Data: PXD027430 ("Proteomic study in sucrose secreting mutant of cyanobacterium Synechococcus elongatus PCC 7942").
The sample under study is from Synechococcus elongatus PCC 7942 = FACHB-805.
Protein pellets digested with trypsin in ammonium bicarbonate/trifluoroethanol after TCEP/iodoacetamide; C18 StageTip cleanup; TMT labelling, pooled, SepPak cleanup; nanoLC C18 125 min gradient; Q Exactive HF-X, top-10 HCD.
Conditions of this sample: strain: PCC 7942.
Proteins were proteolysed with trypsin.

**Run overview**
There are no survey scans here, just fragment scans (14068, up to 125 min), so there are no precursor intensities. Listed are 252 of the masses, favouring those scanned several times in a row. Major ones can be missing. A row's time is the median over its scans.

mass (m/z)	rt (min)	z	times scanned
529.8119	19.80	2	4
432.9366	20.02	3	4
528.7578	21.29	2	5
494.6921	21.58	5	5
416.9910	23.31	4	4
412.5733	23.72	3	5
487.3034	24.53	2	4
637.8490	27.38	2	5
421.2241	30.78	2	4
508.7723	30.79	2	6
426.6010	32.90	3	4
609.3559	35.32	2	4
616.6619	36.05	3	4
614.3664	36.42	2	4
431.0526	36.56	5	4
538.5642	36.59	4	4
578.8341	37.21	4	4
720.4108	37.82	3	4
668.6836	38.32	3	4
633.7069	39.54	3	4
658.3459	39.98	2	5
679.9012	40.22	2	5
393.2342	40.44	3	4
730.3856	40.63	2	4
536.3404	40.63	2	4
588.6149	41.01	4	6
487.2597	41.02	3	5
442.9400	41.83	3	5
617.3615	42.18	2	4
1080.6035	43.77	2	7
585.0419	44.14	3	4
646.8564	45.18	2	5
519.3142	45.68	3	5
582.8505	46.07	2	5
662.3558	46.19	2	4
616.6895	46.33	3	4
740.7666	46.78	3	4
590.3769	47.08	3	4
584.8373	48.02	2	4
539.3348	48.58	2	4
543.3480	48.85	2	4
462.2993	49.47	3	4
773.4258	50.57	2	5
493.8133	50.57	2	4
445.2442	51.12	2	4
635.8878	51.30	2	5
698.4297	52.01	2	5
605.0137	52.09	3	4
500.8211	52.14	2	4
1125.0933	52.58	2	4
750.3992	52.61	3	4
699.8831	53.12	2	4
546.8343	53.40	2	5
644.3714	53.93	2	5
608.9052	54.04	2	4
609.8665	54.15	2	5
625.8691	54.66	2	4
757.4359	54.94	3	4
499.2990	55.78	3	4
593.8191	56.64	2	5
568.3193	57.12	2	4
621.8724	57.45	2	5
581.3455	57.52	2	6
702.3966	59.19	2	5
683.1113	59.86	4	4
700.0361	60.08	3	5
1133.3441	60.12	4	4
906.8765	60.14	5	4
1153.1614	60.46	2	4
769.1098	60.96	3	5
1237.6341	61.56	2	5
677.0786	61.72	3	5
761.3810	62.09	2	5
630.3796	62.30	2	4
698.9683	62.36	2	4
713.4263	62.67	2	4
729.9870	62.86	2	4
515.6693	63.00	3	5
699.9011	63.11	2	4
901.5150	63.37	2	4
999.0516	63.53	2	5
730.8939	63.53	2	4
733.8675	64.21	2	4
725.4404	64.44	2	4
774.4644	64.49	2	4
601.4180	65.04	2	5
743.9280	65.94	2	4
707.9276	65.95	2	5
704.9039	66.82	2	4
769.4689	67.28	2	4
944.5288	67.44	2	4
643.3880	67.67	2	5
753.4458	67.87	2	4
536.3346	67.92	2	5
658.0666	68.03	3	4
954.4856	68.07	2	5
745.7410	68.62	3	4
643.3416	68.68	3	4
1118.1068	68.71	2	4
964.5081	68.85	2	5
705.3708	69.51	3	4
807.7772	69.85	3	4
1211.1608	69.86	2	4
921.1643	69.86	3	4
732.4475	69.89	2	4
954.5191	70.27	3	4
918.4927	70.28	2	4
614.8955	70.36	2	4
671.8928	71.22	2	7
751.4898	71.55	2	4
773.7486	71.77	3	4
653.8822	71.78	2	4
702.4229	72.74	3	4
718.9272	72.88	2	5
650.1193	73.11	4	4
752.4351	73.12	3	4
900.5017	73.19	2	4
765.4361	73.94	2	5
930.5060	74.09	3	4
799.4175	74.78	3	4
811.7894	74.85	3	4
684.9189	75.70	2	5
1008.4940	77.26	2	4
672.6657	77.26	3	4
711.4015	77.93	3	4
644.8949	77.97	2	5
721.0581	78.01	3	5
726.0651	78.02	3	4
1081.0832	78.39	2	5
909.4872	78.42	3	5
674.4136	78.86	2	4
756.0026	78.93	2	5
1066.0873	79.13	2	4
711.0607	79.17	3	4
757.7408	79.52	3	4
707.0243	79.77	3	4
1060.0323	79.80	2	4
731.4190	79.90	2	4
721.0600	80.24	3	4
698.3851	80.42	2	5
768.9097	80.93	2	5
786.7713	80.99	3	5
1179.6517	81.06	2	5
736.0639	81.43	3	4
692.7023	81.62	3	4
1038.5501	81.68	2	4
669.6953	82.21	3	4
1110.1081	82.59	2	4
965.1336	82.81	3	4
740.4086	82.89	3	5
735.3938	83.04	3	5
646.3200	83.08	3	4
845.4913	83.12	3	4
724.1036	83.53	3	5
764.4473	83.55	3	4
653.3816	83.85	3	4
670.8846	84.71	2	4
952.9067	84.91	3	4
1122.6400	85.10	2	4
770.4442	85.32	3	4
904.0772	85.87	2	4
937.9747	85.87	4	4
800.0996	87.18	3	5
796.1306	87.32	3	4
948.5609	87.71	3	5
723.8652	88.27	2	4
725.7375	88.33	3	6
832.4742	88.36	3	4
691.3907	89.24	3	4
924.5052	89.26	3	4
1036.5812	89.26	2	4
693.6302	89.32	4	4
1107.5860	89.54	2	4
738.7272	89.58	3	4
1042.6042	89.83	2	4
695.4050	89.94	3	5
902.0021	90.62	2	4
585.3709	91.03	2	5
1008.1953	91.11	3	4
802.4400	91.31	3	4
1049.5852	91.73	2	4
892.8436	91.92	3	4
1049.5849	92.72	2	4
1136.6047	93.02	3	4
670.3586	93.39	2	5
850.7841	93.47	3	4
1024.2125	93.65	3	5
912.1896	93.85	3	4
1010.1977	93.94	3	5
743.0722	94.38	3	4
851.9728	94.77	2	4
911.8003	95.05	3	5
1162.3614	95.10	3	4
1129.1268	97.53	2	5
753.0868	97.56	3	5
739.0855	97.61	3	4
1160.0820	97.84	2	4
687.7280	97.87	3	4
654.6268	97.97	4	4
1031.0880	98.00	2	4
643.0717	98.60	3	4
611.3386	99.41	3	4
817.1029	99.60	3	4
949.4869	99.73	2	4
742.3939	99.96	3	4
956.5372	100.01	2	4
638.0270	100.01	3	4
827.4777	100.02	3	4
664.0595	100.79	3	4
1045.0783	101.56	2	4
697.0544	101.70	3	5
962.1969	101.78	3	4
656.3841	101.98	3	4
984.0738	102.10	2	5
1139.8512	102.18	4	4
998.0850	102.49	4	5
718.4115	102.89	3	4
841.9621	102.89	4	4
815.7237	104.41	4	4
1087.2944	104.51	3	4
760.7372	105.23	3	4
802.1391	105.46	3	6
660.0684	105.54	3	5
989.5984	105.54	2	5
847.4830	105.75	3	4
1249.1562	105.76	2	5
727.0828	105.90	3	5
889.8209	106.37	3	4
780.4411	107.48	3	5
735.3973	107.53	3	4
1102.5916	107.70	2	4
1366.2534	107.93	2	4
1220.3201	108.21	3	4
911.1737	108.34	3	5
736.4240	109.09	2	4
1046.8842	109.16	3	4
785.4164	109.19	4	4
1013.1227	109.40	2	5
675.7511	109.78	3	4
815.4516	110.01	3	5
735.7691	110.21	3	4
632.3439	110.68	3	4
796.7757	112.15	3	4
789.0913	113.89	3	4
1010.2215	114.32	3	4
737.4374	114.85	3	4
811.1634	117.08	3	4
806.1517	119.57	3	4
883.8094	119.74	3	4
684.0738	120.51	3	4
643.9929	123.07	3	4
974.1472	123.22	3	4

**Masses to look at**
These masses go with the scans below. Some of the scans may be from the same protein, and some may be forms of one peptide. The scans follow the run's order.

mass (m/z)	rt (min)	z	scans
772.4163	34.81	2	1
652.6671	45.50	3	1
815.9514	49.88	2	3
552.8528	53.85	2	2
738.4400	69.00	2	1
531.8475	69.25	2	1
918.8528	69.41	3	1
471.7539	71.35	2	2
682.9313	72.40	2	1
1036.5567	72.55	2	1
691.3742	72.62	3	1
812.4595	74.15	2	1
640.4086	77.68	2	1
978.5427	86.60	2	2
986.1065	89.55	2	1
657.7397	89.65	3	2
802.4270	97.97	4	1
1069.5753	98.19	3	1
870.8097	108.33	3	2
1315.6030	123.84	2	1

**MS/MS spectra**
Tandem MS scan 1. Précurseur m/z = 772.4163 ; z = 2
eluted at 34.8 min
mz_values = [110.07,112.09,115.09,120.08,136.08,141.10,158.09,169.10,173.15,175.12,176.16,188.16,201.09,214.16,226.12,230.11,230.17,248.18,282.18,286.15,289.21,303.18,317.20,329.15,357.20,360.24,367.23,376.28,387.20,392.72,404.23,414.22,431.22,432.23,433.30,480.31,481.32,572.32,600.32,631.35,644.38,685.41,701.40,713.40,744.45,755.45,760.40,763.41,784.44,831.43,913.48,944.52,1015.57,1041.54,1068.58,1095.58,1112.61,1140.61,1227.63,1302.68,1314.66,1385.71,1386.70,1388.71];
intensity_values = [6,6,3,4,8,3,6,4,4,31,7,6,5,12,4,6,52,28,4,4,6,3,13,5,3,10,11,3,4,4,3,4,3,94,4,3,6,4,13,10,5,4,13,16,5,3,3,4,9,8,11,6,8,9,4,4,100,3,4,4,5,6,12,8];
Assigned peaks: y1 +R = 175.12; y2 +Q = 303.18; y3 +T = 404.23; y5 +QV = 631.35; y6 +E = 760.40; y7 +A = 831.43; y8 +I = 944.52; y10 +PA = 1112.61; y11 +D = 1227.63; b1 +(tmt)-S = 317.20; b2 +D = 432.23; b4 +PA = 600.32; b5 +I = 713.40; b6 +A = 784.44; b7 +E = 913.48; b8 +Q = 1041.54; b9 +V = 1140.61; y1-NH3 = 158.09; y2-NH3 = 286.15; y3-NH3 = 387.20; y10-NH3 = 1095.58; b2-H2O = 414.22; a1 = 289.21; a4 = 572.32; a5 = 685.41; parent-H2O++ = 763.41; internal PA-CO = 141.10; internal PA = 169.10; internal AE = 201.09; internal TQ = 230.11; internal PAI = 282.18; internal AEQ = 329.15; immonium R-NH3 = 112.09; cleaved tag = 230.17
Hits:
- (tmt)-SDPAIAEQVTQR | high

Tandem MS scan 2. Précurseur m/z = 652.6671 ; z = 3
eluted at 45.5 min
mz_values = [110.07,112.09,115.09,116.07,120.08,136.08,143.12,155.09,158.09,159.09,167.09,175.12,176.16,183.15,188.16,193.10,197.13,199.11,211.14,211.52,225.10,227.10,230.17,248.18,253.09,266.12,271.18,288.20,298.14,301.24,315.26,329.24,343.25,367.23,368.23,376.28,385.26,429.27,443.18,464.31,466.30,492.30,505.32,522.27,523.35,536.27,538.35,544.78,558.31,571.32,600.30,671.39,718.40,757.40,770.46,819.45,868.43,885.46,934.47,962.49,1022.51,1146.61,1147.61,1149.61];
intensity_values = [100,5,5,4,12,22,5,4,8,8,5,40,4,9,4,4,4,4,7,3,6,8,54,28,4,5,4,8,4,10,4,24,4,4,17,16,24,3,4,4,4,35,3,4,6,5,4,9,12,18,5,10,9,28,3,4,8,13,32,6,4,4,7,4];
Assigned peaks: y1 +R = 175.12; y2 +L = 288.20; y3 +P = 385.26; y5 +GE = 571.32; y6 +W = 757.40; y7 +Q = 885.46; y8 +H = 1022.51; b1 +(tmt)-V = 329.24; b2 +Y = 492.30; b4 +PE = 718.40; b5 +T = 819.45; b6 +D = 934.47; b7++ +H = 536.27; b8++ +Q = 600.30; y1-NH3 = 158.09; y2-NH3 = 271.18; y3-NH3 = 368.23; y7-NH3 = 868.43; a1 = 301.24; a2 = 464.31; internal PL-CO = 183.15; internal PE-CO = 199.11; internal PL = 211.14; internal DH-CO = 225.10; internal PE = 227.10; internal DH = 253.09; internal HQ = 266.12; internal PETD = 443.18; immonium H = 110.07; immonium R-NH3 = 112.09; immonium Y = 136.08; immonium W = 159.09; cleaved tag = 230.17
Hits:
- (tmt)-VYPETDHQWGEPLR | high

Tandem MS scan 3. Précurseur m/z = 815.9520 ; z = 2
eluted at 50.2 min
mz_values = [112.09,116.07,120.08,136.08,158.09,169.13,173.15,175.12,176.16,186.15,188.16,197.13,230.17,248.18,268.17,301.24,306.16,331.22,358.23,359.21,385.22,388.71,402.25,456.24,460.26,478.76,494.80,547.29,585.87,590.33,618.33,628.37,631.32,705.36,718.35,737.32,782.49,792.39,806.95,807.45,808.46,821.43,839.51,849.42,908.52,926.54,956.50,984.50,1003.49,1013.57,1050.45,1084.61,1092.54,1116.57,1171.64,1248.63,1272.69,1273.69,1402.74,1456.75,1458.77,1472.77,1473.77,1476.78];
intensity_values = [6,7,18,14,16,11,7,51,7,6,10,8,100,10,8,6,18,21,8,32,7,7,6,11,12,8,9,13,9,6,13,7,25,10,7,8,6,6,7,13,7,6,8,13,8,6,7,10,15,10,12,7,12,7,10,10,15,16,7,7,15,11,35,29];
Assigned peaks: y1 +R = 175.12; y4 +GGL = 402.25; y8 = 782.49; y9 +G = 839.51; y10 +S = 926.54; y11 +S = 1013.57; y12 +A = 1084.61; y13 +S = 1171.64; y14 +T = 1272.69; b1 +(tmt)-E = 359.21; b2 +T = 460.26; b3 +S = 547.29; b4 +A = 618.33; b5 +S = 705.36; b6 +S = 792.39; b7 +G = 849.42; b9 +PG = 1003.49; b10 +L = 1116.57; y1-NH3 = 158.09; y4-NH3 = 385.22; a1 = 331.22; a4 = 590.33; parent-H2O++ = 806.95; internal PGL = 268.17; immonium R-NH3 = 112.09; cleaved tag = 230.17; parent-H2O++ 13C = 807.45; y14 13C = 1273.69
Hits:
- (tmt)-ETSASSGPGLLGGLR | high

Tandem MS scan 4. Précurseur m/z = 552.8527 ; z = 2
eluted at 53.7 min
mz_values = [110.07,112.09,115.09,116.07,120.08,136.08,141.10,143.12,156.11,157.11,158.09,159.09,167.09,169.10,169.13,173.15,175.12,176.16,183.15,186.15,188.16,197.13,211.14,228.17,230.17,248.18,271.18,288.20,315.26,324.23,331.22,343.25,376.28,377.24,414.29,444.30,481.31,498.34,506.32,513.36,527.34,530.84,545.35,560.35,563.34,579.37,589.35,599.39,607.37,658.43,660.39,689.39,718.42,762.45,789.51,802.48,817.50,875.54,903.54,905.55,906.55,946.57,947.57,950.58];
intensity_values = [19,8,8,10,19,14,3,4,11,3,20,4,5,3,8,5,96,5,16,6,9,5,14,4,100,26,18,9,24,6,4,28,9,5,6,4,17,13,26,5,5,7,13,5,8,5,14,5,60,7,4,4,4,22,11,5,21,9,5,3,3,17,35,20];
Assigned peaks: y1 +R = 175.12; y2 +L = 288.20; y4 +PI = 498.34; y5 +T = 599.39; y6 +Y = 762.45; b1 +(tmt)-I = 343.25; b2 +Y = 506.32; b3 +T = 607.37; b5 +PI = 817.50; y1-H2O = 157.11; y1-NH3 = 158.09; y2-NH3 = 271.18; y4-NH3 = 481.31; b3-H2O = 589.35; a1 = 315.26; a3 = 579.37; a5 = 789.51; internal PI-CO = 183.15; internal PI = 211.14; internal PIL = 324.23; immonium R-NH3 = 112.09; immonium Y = 136.08; cleaved tag = 230.17
Hits:
- (tmt)-IYTPILR | high

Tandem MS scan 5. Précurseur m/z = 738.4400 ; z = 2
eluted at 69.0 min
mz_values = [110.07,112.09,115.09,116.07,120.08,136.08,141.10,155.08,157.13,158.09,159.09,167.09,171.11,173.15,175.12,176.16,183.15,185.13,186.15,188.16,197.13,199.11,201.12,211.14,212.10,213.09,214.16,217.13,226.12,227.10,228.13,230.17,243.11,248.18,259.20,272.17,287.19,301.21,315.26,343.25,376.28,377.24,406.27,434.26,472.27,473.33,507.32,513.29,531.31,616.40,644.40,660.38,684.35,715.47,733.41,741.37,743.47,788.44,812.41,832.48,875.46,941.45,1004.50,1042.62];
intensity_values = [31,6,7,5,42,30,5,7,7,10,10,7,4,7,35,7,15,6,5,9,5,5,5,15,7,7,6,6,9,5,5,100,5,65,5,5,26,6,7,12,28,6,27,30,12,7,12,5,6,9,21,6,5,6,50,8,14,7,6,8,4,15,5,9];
Assigned peaks: y1 +K(tmt) = 376.28; y2 +M = 507.32; y4 +PE = 733.41; y5 +V = 832.48; y7 +PI = 1042.62; b1 +(tmt)-G = 287.19; b2 +F = 434.26; b3 +P = 531.31; b4 +I = 644.40; b5 +V = 743.47; a1 = 259.20; a2 = 406.27; a4 = 616.40; a5 = 715.47; immonium F = 120.08; cleaved tag = 230.17
Hits:
- (tmt)-GFPIVPEMK(tmt) | high

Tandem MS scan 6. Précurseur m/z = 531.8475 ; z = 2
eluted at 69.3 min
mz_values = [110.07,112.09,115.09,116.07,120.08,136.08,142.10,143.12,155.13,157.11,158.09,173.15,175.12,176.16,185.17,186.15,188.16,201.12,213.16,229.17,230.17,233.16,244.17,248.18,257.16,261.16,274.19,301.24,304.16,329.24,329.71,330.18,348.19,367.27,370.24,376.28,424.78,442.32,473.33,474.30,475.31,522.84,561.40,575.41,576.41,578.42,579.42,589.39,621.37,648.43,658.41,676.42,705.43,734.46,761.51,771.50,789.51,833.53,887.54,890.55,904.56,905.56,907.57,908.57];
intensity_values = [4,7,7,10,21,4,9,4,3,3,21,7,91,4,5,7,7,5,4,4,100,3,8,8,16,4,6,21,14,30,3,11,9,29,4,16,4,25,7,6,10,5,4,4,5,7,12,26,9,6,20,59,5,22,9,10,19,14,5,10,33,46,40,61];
Assigned peaks: y1 +R = 175.12; y2 +V = 274.19; y4 +SL = 474.30; y5 +F = 621.37; y6 +L = 734.46; b1 +(tmt)-V = 329.24; b2 +L = 442.32; b3 +F = 589.39; b4 +S = 676.42; b5 +L = 789.51; y1-H2O = 157.11; y1-NH3 = 158.09; y2-NH3 = 257.16; y3-NH3 = 370.24; b4-H2O = 658.41; b5-H2O = 771.50; a1 = 301.24; a3 = 561.40; a4 = 648.43; a5 = 761.51; parent-H2O++ = 522.84; internal LV-CO = 185.17; internal SL = 201.12; internal LV = 213.16; internal LF-CO = 233.16; internal LF = 261.16; internal LFS-H2O = 330.18; internal LFS = 348.19; immonium R-NH3 = 112.09; immonium F = 120.08; cleaved tag = 230.17
Hits:
- (tmt)-VLFSLVR | fairly high

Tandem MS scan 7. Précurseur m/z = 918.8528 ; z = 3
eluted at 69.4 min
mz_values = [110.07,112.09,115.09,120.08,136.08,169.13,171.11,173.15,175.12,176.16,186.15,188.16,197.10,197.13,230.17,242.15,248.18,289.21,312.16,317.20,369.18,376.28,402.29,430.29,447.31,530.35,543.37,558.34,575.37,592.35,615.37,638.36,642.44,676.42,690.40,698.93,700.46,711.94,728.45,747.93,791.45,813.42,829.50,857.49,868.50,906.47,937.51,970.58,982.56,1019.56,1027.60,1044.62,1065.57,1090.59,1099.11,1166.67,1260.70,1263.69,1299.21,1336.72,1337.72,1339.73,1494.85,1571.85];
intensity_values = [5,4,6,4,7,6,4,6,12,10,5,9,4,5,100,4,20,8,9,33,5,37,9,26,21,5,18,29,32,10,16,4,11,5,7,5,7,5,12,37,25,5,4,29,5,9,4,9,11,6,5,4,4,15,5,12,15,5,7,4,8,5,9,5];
Assigned peaks: y1 +K(tmt) = 376.28; y2 +A = 447.31; y3 +Q = 575.37; y4 +D = 690.40; y5 +T = 791.45; y6 +D = 906.47; y7 +L = 1019.56; y8 +A = 1090.59; y10 +GL = 1260.70; y13 +PVD = 1571.85; y19++ = 1099.11; b1 +(tmt)-S = 317.20; b2 +L = 430.29; b3 +Q = 558.34; b4 +G = 615.37; b5 +L = 728.45; b6 +E = 857.49; b7 +I = 970.58; b8 +G = 1027.60; b9++ +R = 592.35; b12 +PVD = 1494.85; b12++ = 747.93; b15++ +GLA = 868.50; b17++ +LD = 982.56; b9-NH3 = 1166.67; a1 = 289.21; a2 = 402.29; a3 = 530.35; a5 = 700.46; a6 = 829.50; internal PV-CO = 169.13; internal GL = 171.11; internal PV = 197.13; internal LQ = 242.15; internal PVD = 312.16; internal PVDG = 369.18; immonium R-NH3 = 112.09; cleaved tag = 230.17
Hits:
- (tmt)-SLQGLEIGRPVDGLALDTDQAK(tmt) | high

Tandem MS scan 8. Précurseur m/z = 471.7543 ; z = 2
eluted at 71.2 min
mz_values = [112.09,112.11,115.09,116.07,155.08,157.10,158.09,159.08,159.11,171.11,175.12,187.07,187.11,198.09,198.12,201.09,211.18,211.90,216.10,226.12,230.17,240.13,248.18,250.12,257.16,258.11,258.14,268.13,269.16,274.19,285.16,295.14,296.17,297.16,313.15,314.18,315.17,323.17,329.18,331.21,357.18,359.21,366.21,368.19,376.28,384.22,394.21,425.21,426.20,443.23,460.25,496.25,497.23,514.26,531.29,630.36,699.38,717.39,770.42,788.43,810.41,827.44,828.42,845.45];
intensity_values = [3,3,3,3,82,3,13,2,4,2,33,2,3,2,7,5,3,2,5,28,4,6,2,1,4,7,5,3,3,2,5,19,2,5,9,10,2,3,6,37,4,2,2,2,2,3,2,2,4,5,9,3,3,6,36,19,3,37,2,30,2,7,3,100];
Assigned peaks: nothing assigned
Hits: no reliable match

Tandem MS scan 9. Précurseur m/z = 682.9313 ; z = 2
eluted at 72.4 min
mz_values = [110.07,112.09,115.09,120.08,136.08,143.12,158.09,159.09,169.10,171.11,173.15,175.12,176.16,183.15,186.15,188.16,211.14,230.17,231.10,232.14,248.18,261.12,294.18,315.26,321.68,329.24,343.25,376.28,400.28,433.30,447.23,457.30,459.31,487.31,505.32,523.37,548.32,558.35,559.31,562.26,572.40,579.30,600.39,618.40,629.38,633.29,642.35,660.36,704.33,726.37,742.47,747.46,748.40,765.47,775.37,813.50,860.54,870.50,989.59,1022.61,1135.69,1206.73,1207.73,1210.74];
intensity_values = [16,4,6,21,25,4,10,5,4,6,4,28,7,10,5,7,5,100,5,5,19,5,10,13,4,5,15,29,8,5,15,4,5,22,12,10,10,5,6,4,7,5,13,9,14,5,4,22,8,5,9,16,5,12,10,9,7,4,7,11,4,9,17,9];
Assigned peaks: y1 +K(tmt) = 376.28; y2 +E = 505.32; y3 +L = 618.40; y4 +F = 765.47; y7 +GSI = 1022.61; b1 +(tmt)-L = 343.25; b2 +G = 400.28; b3 +S = 487.31; b4 +I = 600.39; b5 +F = 747.46; b6 +L = 860.54; b7 +E = 989.59; a1 = 315.26; a3 = 459.31; a4 = 572.40; immonium F = 120.08; cleaved tag = 230.17
Hits:
- (tmt)-LGSIFLEK(tmt) | high

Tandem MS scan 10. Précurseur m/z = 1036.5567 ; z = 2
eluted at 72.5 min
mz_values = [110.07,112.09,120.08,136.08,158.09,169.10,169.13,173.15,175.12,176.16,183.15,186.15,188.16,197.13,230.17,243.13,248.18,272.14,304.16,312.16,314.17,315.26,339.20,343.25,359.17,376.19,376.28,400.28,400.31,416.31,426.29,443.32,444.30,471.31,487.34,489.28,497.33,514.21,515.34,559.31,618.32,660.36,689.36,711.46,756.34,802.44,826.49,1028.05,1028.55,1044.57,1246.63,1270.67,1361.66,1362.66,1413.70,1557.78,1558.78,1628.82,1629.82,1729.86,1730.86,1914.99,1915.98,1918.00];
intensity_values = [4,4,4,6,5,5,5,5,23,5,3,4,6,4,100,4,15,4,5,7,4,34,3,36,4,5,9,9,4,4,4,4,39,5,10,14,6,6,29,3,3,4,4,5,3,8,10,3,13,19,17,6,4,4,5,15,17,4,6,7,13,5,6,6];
Assigned peaks: y1 +R = 175.12; y3 +SN = 376.19; y4 +I = 489.28; y5 +E = 618.32; y6 +A = 689.36; y7 +I = 802.44; y9 +LE = 1044.57; y11 +SD = 1246.63; y12 +D = 1361.66; y14 +PV = 1557.78; y15 +A = 1628.82; y16 +T = 1729.86; b1 +(tmt)-I = 343.25; b2 +T = 444.30; b3 +A = 515.34; b5 +PV = 711.46; b6 +D = 826.49; b8 +SD = 1028.55; b10 +LE = 1270.67; y1-NH3 = 158.09; y2-NH3 = 272.14; y3-NH3 = 359.17; b2-H2O = 426.29; b3-H2O = 497.33; a1 = 315.26; a2 = 416.31; a3 = 487.34; internal AP = 169.10; internal PV-CO = 169.13; internal PV = 197.13; internal LE = 243.13; internal PVD = 312.16; internal EIA = 314.17; internal PVDSD = 514.21; immonium R-NH3 = 112.09; cleaved tag = 230.17; y12 13C = 1362.66; y14 13C = 1558.78; y15 13C = 1629.82; y16 13C = 1730.86
Hits:
- (tmt)-ITAPVDSDLEIAEISNR | high

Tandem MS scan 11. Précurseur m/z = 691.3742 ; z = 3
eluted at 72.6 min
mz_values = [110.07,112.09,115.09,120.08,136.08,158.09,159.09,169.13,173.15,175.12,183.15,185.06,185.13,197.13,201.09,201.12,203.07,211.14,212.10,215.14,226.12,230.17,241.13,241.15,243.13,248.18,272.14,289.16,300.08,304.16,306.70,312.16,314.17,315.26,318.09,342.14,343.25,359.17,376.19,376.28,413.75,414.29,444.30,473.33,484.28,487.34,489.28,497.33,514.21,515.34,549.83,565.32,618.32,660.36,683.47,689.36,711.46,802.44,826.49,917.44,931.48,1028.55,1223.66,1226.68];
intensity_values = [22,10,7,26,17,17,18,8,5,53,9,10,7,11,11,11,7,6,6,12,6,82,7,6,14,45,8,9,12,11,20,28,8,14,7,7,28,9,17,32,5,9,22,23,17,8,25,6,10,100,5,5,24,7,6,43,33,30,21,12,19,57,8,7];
The same neutral mass as scan 10, at another charge and at about the same time. The peaks in common include scan 10's b6, b8, y1, y3, y4, y5, y6 and y7.
Assigned peaks: y1 +R = 175.12; y2 +N = 289.16; y3 +S = 376.19; y4 +I = 489.28; y5 +E = 618.32; y6 +A = 689.36; y7 +I = 802.44; y8 +E = 931.48; b1 +(tmt)-I = 343.25; b2 +T = 444.30; b3 +A = 515.34; b5 +PV = 711.46; b6 +D = 826.49; b8 +SD = 1028.55; y1-NH3 = 158.09; y2-NH3 = 272.14; y3-NH3 = 359.17; b3-H2O = 497.33; a1 = 315.26; a3 = 487.34; a5 = 683.47; internal PV-CO = 169.13; internal DS-H2O = 185.06; internal IA = 185.13; internal PV = 197.13; internal AE = 201.09; internal IS = 201.12; internal DS = 203.07; internal LE-CO = 215.14; internal LE = 243.13; internal DSD-H2O = 300.08; internal PVD = 312.16; internal EIA = 314.17; internal DSD = 318.09; internal PVDSD = 514.21; immonium R-NH3 = 112.09; cleaved tag = 230.17
Hits:
- (tmt)-ITAPVDSDLEIAEISNR | high

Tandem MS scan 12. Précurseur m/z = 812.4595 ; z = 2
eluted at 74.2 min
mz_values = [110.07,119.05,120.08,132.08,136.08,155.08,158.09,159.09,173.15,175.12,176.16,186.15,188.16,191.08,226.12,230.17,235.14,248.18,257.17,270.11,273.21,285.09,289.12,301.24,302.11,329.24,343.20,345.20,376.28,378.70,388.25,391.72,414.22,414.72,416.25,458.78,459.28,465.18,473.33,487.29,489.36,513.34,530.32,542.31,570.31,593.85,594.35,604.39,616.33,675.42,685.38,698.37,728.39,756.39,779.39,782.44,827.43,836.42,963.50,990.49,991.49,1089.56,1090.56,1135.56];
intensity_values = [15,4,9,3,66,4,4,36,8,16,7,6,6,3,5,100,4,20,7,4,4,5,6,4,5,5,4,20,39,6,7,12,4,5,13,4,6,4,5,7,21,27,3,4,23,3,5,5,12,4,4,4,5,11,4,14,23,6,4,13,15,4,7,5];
Assigned peaks: y1 +K(tmt) = 376.28; y2 +L = 489.36; y3 +D = 604.39; y4 +A = 675.42; b1 +(tmt)-W = 416.25; b2 +A = 487.29; b3 +E = 616.33; b4 +Y = 779.39; b5 +G = 836.42; b8 +LAD = 1135.56; a1 = 388.25; immonium Y = 136.08; immonium W = 159.09; cleaved tag = 230.17
Hits:
- (tmt)-WAEYGLADLK(tmt) | high
Looks chimeric with: (tmt)-DPQWAYVYWDVPGDHK(tmt), 3+, precursor 812.08. Ions: y2 = 513.34; b3 = 570.31; y4 = 685.38; b4 = 756.39; y5 = 782.44; b5 = 827.43; b6 = 990.49; b7 = 1089.56

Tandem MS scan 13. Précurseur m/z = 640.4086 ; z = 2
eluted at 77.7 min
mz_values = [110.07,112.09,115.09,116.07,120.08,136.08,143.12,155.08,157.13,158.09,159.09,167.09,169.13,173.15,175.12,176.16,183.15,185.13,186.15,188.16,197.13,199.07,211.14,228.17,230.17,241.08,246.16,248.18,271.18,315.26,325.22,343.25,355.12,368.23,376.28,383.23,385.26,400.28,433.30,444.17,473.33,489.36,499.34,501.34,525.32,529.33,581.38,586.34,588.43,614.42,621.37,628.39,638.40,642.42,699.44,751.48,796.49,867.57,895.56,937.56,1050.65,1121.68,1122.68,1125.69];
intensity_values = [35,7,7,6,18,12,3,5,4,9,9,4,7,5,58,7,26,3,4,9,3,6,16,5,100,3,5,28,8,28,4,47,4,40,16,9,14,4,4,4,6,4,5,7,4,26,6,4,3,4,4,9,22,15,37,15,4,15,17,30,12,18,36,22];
Assigned peaks: y1 +R = 175.12; y3 +PI = 385.26; y5 +PV = 581.38; y6 +G = 638.40; y7 +L = 751.48; y8 +W = 937.56; b1 +(tmt)-L = 343.25; b2 +W = 529.33; b3 +L = 642.42; b4 +G = 699.44; b5 +P = 796.49; b6 +V = 895.56; y1-NH3 = 158.09; y2-NH3 = 271.18; y3-NH3 = 368.23; y6-NH3 = 621.37; a1 = 315.26; a2 = 501.34; a3 = 614.42; a6 = 867.57; internal GP = 155.08; internal PV-CO = 169.13; internal PI-CO = 183.15; internal PV = 197.13; internal PI = 211.14; immonium R-NH3 = 112.09; immonium W = 159.09; cleaved tag = 230.17
Hits:
- (tmt)-LWLGPVPIR | high

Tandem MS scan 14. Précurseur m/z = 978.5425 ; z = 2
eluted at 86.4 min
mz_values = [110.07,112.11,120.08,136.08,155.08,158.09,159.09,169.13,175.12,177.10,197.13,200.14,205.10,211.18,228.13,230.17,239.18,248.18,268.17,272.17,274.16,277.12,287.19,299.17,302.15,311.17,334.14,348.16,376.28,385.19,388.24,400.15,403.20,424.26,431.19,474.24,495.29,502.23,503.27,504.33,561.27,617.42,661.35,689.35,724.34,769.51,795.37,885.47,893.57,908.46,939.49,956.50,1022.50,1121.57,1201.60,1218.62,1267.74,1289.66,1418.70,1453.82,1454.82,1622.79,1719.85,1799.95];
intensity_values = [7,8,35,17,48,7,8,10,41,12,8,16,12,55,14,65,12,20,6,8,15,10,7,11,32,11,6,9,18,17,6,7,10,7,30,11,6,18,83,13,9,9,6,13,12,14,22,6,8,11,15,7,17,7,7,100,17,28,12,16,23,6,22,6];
Assigned peaks: y1 +R = 175.12; y12 = 1267.74; y13 +W = 1453.82; b1 +(tmt)-G = 287.19; b2 +T = 388.24; b3 +D = 503.27; b4 +W = 689.35; b6 +PV = 885.47; b7 +A = 956.50; y1-NH3 = 158.09; a4 = 661.35; immonium W = 159.09; cleaved tag = 230.17; y13 13C = 1454.82
Hits:
- (tmt)-GTDWPVAVNLLGTVER | fairly high

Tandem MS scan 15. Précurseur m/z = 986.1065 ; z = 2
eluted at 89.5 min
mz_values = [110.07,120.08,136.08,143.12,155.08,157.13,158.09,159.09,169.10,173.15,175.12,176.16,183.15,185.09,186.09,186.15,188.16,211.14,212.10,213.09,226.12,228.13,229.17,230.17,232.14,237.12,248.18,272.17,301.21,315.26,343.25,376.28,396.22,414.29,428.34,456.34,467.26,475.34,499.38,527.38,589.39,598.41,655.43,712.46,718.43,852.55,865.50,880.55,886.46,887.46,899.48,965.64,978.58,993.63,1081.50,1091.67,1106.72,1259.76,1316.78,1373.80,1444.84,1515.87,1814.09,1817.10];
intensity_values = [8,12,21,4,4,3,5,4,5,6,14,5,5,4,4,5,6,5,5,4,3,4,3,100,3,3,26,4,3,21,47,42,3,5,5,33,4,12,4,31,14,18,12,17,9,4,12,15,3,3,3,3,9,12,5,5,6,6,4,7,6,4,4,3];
Assigned peaks: y1 +K(tmt) = 376.28; y2 +V = 475.34; y3 +N = 589.39; y4 +E = 718.43; y5 +F = 865.50; y6 +L = 978.58; y7 +L = 1091.67; y9 +PA = 1259.76; y10 +G = 1316.78; y11 +G = 1373.80; y12 +A = 1444.84; y13 +A = 1515.87; b1 +(tmt)-L = 343.25; b2 +L = 456.34; b3 +A = 527.38; b4 +A = 598.41; b5 +G = 655.43; b6 +G = 712.46; b8 +PA = 880.55; b9 +L = 993.63; b10 +L = 1106.72; a1 = 315.26; a2 = 428.34; a3 = 499.38; a8 = 852.55; a9 = 965.64; internal GP = 155.08; internal PA = 169.10; internal AGG = 186.09; internal GGP = 212.10; internal GPA = 226.12; immonium F = 120.08; cleaved tag = 230.17
Hits:
- (tmt)-LLAAGGPALLFENVK(tmt) | high

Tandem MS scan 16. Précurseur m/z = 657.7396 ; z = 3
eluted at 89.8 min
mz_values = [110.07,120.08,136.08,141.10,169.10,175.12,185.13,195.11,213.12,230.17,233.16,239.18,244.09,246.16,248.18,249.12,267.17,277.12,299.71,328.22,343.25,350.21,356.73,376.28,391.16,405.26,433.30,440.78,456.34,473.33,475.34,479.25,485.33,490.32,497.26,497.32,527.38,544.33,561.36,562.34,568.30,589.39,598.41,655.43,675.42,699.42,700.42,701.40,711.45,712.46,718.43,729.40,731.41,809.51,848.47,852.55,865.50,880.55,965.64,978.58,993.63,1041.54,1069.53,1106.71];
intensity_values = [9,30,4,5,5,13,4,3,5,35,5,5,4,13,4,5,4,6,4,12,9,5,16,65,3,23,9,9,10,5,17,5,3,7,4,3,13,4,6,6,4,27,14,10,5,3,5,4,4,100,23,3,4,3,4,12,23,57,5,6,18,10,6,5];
Same neutral mass as scan 15, at another charge and at about the same time. Recurring here: that scan's b9, b10, y1, y2, y3, y4, y5 and y6.
Assigned peaks: y1 +K(tmt) = 376.28; y2 +V = 475.34; y3 +N = 589.39; y4 +E = 718.43; y5 +F = 865.50; y6 +L = 978.58; b1 +(tmt)-L = 343.25; b2 +L = 456.34; b3 +A = 527.38; b4 +A = 598.41; b5 +G = 655.43; b6 +G = 712.46; b7 +P = 809.51; b8 +A = 880.55; b9 +L = 993.63; b10 +L = 1106.71; y4-H2O = 700.42; y4-NH3 = 701.40; y5-NH3 = 848.47; a8 = 852.55; a9 = 965.64; internal PA-CO = 141.10; internal PA = 169.10; internal LA = 185.13; internal EN = 244.09; internal FE-CO = 249.12; internal FE = 277.12; internal FEN = 391.16; immonium F = 120.08; cleaved tag = 230.17
Hits:
- (tmt)-LLAAGGPALLFENVK(tmt) | high

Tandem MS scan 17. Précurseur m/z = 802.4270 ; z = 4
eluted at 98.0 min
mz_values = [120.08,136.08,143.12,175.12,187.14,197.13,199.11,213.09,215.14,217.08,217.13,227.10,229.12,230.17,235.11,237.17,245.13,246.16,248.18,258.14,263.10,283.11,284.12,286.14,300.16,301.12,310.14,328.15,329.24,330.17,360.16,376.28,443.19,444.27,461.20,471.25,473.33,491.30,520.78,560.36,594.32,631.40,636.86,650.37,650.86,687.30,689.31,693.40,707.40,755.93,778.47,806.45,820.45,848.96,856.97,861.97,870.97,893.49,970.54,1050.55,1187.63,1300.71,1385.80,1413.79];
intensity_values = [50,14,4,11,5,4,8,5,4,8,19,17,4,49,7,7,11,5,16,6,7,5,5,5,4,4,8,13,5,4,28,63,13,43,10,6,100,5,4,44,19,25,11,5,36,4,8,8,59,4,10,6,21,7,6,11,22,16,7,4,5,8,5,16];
Assigned peaks: y1 +K(tmt) = 376.28; y2 +P = 473.33; y2++ = 237.17; y3 +S = 560.36; y4 +A = 631.40; y5 +F = 778.47; y6 +D = 893.49; b1 +(tmt)-V = 329.24; b2 +D = 444.27; b6++ = 471.25; b7++ +V = 520.78; b8 +F = 1187.63; b8++ = 594.32; b9 +I = 1300.71; b9++ = 650.86; b10 +L = 1413.79; b10++ = 707.40; b11++ +P = 755.93; b12++ +E = 820.45; b13++ +T = 870.97; b16++ +PFD = 1050.55; b13-H2O++ = 861.97; a10 = 1385.80; internal TL-CO = 187.14; internal TL-H2O = 197.13; internal TP = 199.11; internal DP = 213.09; internal TL = 215.14; internal DT = 217.08; internal PF-CO = 217.13; internal PE = 227.10; internal LD = 229.12; internal FD-CO = 235.11; internal PF = 245.13; internal FD = 263.10; internal PET-H2O = 310.14; internal PET = 328.15; internal DTL = 330.17; internal PFD = 360.16; internal TPFD = 461.20; internal PETPFD = 687.30; internal PFDTLD = 689.31; immonium F = 120.08; cleaved tag = 230.17
Hits:
- (tmt)-VDPERDVFILPETPFDTLDFASPK(tmt) | fairly high

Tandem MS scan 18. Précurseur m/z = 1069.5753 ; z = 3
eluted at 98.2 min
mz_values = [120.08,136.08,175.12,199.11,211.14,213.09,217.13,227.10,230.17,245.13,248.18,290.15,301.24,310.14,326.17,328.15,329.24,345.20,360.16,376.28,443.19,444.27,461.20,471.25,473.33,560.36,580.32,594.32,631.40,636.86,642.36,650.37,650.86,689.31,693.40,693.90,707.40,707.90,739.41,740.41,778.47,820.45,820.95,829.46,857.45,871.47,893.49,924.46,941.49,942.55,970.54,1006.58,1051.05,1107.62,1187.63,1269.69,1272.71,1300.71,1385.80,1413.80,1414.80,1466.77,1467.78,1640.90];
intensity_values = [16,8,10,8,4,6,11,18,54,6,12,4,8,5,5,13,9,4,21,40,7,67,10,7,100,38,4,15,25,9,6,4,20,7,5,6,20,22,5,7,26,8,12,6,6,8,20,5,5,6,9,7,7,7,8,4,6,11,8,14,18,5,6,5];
The same neutral mass as scan 17, at another charge and at about the same time. Recurring here: scan 17's b10++, b12++, y1, y2, y3, y4, y5 and y6.
Assigned peaks: y1 +K(tmt) = 376.28; y2 +P = 473.33; y3 +S = 560.36; y4 +A = 631.40; y5 +F = 778.47; y6 +D = 893.49; y7 +L = 1006.58; y8 +T = 1107.62; y11 +PFD = 1466.77; b1 +(tmt)-V = 329.24; b2 +D = 444.27; b6 = 941.49; b6++ = 471.25; b8 +VF = 1187.63; b8++ = 594.32; b9 +I = 1300.71; b9++ = 650.86; b10 +L = 1413.80; b10++ = 707.40; b12++ +PE = 820.45; b6-NH3 = 924.46; a1 = 301.24; a9 = 1272.71; a10 = 1385.80; internal TP = 199.11; internal LP = 211.14; internal DP = 213.09; internal PF-CO = 217.13; internal PE = 227.10; internal PF = 245.13; internal PET-H2O = 310.14; internal PET = 328.15; internal PFD = 360.16; internal TPFD = 461.20; internal PFDTLD = 689.31; immonium F = 120.08; cleaved tag = 230.17; b10++ 13C = 707.90; b12++ 13C = 820.95; b10 13C = 1414.80; y11 13C = 1467.78
Hits:
- (tmt)-VDPERDVFILPETPFDTLDFASPK(tmt) | high

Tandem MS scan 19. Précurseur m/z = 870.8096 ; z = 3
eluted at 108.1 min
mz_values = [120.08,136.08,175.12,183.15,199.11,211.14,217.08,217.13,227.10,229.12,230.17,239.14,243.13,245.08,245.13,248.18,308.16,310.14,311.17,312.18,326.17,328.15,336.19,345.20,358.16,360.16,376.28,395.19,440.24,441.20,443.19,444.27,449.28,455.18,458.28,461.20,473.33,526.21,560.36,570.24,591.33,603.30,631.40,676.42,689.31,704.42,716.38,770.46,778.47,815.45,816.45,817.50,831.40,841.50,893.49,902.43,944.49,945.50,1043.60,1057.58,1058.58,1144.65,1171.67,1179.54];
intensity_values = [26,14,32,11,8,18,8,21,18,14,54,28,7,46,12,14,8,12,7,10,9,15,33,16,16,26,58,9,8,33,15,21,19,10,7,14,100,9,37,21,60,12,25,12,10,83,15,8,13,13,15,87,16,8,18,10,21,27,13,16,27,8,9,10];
Relative to scan 17, this peptide measures about 596.27 Da lighter. Shared peaks include scan 17's y1, y2, y3, y4, y5 and y6.
Assigned peaks: y1 +K(tmt) = 376.28; y2 +P = 473.33; y3 +S = 560.36; y4 +A = 631.40; y5 +F = 778.47; y6 +D = 893.49; b1 +(tmt)-D = 345.20; b2 +V = 444.27; b3 +F = 591.33; b4 +I = 704.42; b5 +L = 817.50; b7 +PE = 1043.60; b8 +T = 1144.65; y15-NH3++ = 945.50; a4 = 676.42; internal LP-CO = 183.15; internal TP = 199.11; internal LP = 211.14; internal DT = 217.08; internal PF-CO = 217.13; internal PE = 227.10; internal LD = 229.12; internal PF = 245.13; internal PET-H2O = 310.14; internal PET = 328.15; internal PFD = 360.16; internal TPFD = 461.20; internal PFDTLD = 689.31; immonium F = 120.08; cleaved tag = 230.17
Hits:
- (tmt)-DVFILPETPFDTLDFASPK(tmt) | high

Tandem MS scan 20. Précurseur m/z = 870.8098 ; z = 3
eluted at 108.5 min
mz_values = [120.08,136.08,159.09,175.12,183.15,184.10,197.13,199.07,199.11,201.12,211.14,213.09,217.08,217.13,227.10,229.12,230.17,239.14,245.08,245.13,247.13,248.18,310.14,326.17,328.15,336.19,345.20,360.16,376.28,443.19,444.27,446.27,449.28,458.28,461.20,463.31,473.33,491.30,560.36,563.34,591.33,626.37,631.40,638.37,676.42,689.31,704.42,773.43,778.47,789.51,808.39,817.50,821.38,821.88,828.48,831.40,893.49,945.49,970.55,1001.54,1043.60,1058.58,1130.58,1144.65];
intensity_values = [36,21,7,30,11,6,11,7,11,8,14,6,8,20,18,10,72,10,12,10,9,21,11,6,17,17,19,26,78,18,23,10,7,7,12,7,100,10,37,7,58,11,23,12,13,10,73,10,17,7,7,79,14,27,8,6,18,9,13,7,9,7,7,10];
The same precursor as scan 19 and at about the same time. The peaks in common include that scan's b7, b8, y1, y2, y3, y4, y5 and y6.
Assigned peaks: y1 +K(tmt) = 376.28; y2 +P = 473.33; y3 +S = 560.36; y4 +A = 631.40; y5 +F = 778.47; y6 +D = 893.49; b1 +(tmt)-D = 345.20; b2 +V = 444.27; b3 +F = 591.33; b4 +I = 704.42; b5 +L = 817.50; b7 +PE = 1043.60; b8 +T = 1144.65; y15-NH3++ = 945.49; y16-H2O++ = 1001.54; a3 = 563.34; a4 = 676.42; a5 = 789.51; internal LP-CO = 183.15; internal DT-H2O = 199.07; internal TP = 199.11; internal LD-CO = 201.12; internal LP = 211.14; internal DT = 217.08; internal PF-CO = 217.13; internal PE = 227.10; internal LD = 229.12; internal PF = 245.13; internal PET-H2O = 310.14; internal PET = 328.15; internal PFD = 360.16; internal TPFD = 461.20; internal PFDTLD = 689.31; immonium F = 120.08; cleaved tag = 230.17
Hits:
- (tmt)-DVFILPETPFDTLDFASPK(tmt) | high

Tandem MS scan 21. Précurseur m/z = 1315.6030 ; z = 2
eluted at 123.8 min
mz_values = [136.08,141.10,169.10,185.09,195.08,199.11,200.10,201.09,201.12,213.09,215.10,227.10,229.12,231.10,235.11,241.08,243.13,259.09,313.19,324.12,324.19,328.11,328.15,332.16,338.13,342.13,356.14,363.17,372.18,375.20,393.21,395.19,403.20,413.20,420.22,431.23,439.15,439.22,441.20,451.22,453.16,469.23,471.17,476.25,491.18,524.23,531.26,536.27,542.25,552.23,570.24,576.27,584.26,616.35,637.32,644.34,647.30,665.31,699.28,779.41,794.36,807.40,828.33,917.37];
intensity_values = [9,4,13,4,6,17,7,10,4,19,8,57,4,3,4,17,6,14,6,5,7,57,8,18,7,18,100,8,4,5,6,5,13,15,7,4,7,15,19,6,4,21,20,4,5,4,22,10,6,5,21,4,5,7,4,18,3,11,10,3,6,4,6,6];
Assigned peaks: nothing assigned
Hits: no confident match

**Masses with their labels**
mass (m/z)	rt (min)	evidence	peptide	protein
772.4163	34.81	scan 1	(tmt)-SDPAIAEQVTQR	3-octaprenyl-4hydroxybenzoate decarboxylase (Q31K01)
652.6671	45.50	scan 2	(tmt)-VYPETDHQWGEPLR	3-octaprenyl-4hydroxybenzoate decarboxylase (Q31K01)
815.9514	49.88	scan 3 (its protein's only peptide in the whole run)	(tmt)-ETSASSGPGLLGGLR	CheA signal transduction histidine kinases, no good domain identification (Q31KF1) (rests on one peptide)
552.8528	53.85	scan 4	(tmt)-IYTPILR	3-octaprenyl-4hydroxybenzoate decarboxylase (Q31K01)
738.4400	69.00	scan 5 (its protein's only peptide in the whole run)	(tmt)-GFPIVPEMK(tmt)	Uncharacterized protein (Q31PM5) (rests on one peptide)
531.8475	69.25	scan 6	(tmt)-VLFSLVR	3-octaprenyl-4hydroxybenzoate decarboxylase (Q31K01)
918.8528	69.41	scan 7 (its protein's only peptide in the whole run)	(tmt)-SLQGLEIGRPVDGLALDTDQAK(tmt)	aspartate kinase (Q31PI8) (rests on one peptide)
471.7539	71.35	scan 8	unknown	-
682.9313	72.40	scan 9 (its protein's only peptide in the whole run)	(tmt)-LGSIFLEK(tmt)	TPR repeat (Q31NR5) (rests on one peptide)
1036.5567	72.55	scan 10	(tmt)-ITAPVDSDLEIAEISNR	3-octaprenyl-4hydroxybenzoate decarboxylase (Q31K01)
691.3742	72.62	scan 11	(tmt)-ITAPVDSDLEIAEISNR	3-octaprenyl-4hydroxybenzoate decarboxylase (Q31K01)
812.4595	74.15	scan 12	(tmt)-WAEYGLADLK(tmt)	3-octaprenyl-4hydroxybenzoate decarboxylase (Q31K01)
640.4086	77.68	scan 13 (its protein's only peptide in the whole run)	(tmt)-LWLGPVPIR	Coenzyme Q-binding protein COQ10 START domain-containing protein (Q935Y1) (rests on one peptide)
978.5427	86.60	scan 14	(tmt)-GTDWPVAVNLLGTVER	3-octaprenyl-4hydroxybenzoate decarboxylase (Q31K01)
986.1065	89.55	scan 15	(tmt)-LLAAGGPALLFENVK(tmt)	3-octaprenyl-4hydroxybenzoate decarboxylase (Q31K01)
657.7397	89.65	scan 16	(tmt)-LLAAGGPALLFENVK(tmt)	3-octaprenyl-4hydroxybenzoate decarboxylase (Q31K01)
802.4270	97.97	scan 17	(tmt)-VDPERDVFILPETPFDTLDFASPK(tmt)	3-octaprenyl-4hydroxybenzoate decarboxylase (Q31K01)
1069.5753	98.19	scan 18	(tmt)-VDPERDVFILPETPFDTLDFASPK(tmt)	3-octaprenyl-4hydroxybenzoate decarboxylase (Q31K01)
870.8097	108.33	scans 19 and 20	(tmt)-DVFILPETPFDTLDFASPK(tmt)	3-octaprenyl-4hydroxybenzoate decarboxylase (Q31K01)
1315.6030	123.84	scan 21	unknown	-

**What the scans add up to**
- Scans 1, 2, 4, 6, 10, 11, 12, 14, 15, 16, 17, 18, 19 and 20: 10 peptides of 3-octaprenyl-4hydroxybenzoate decarboxylase (Synpcc7942_2588, Q31K01). These scans cover residues 21-68, 109-115, 333-339, 415-438 and 453-488 of its 506 residues.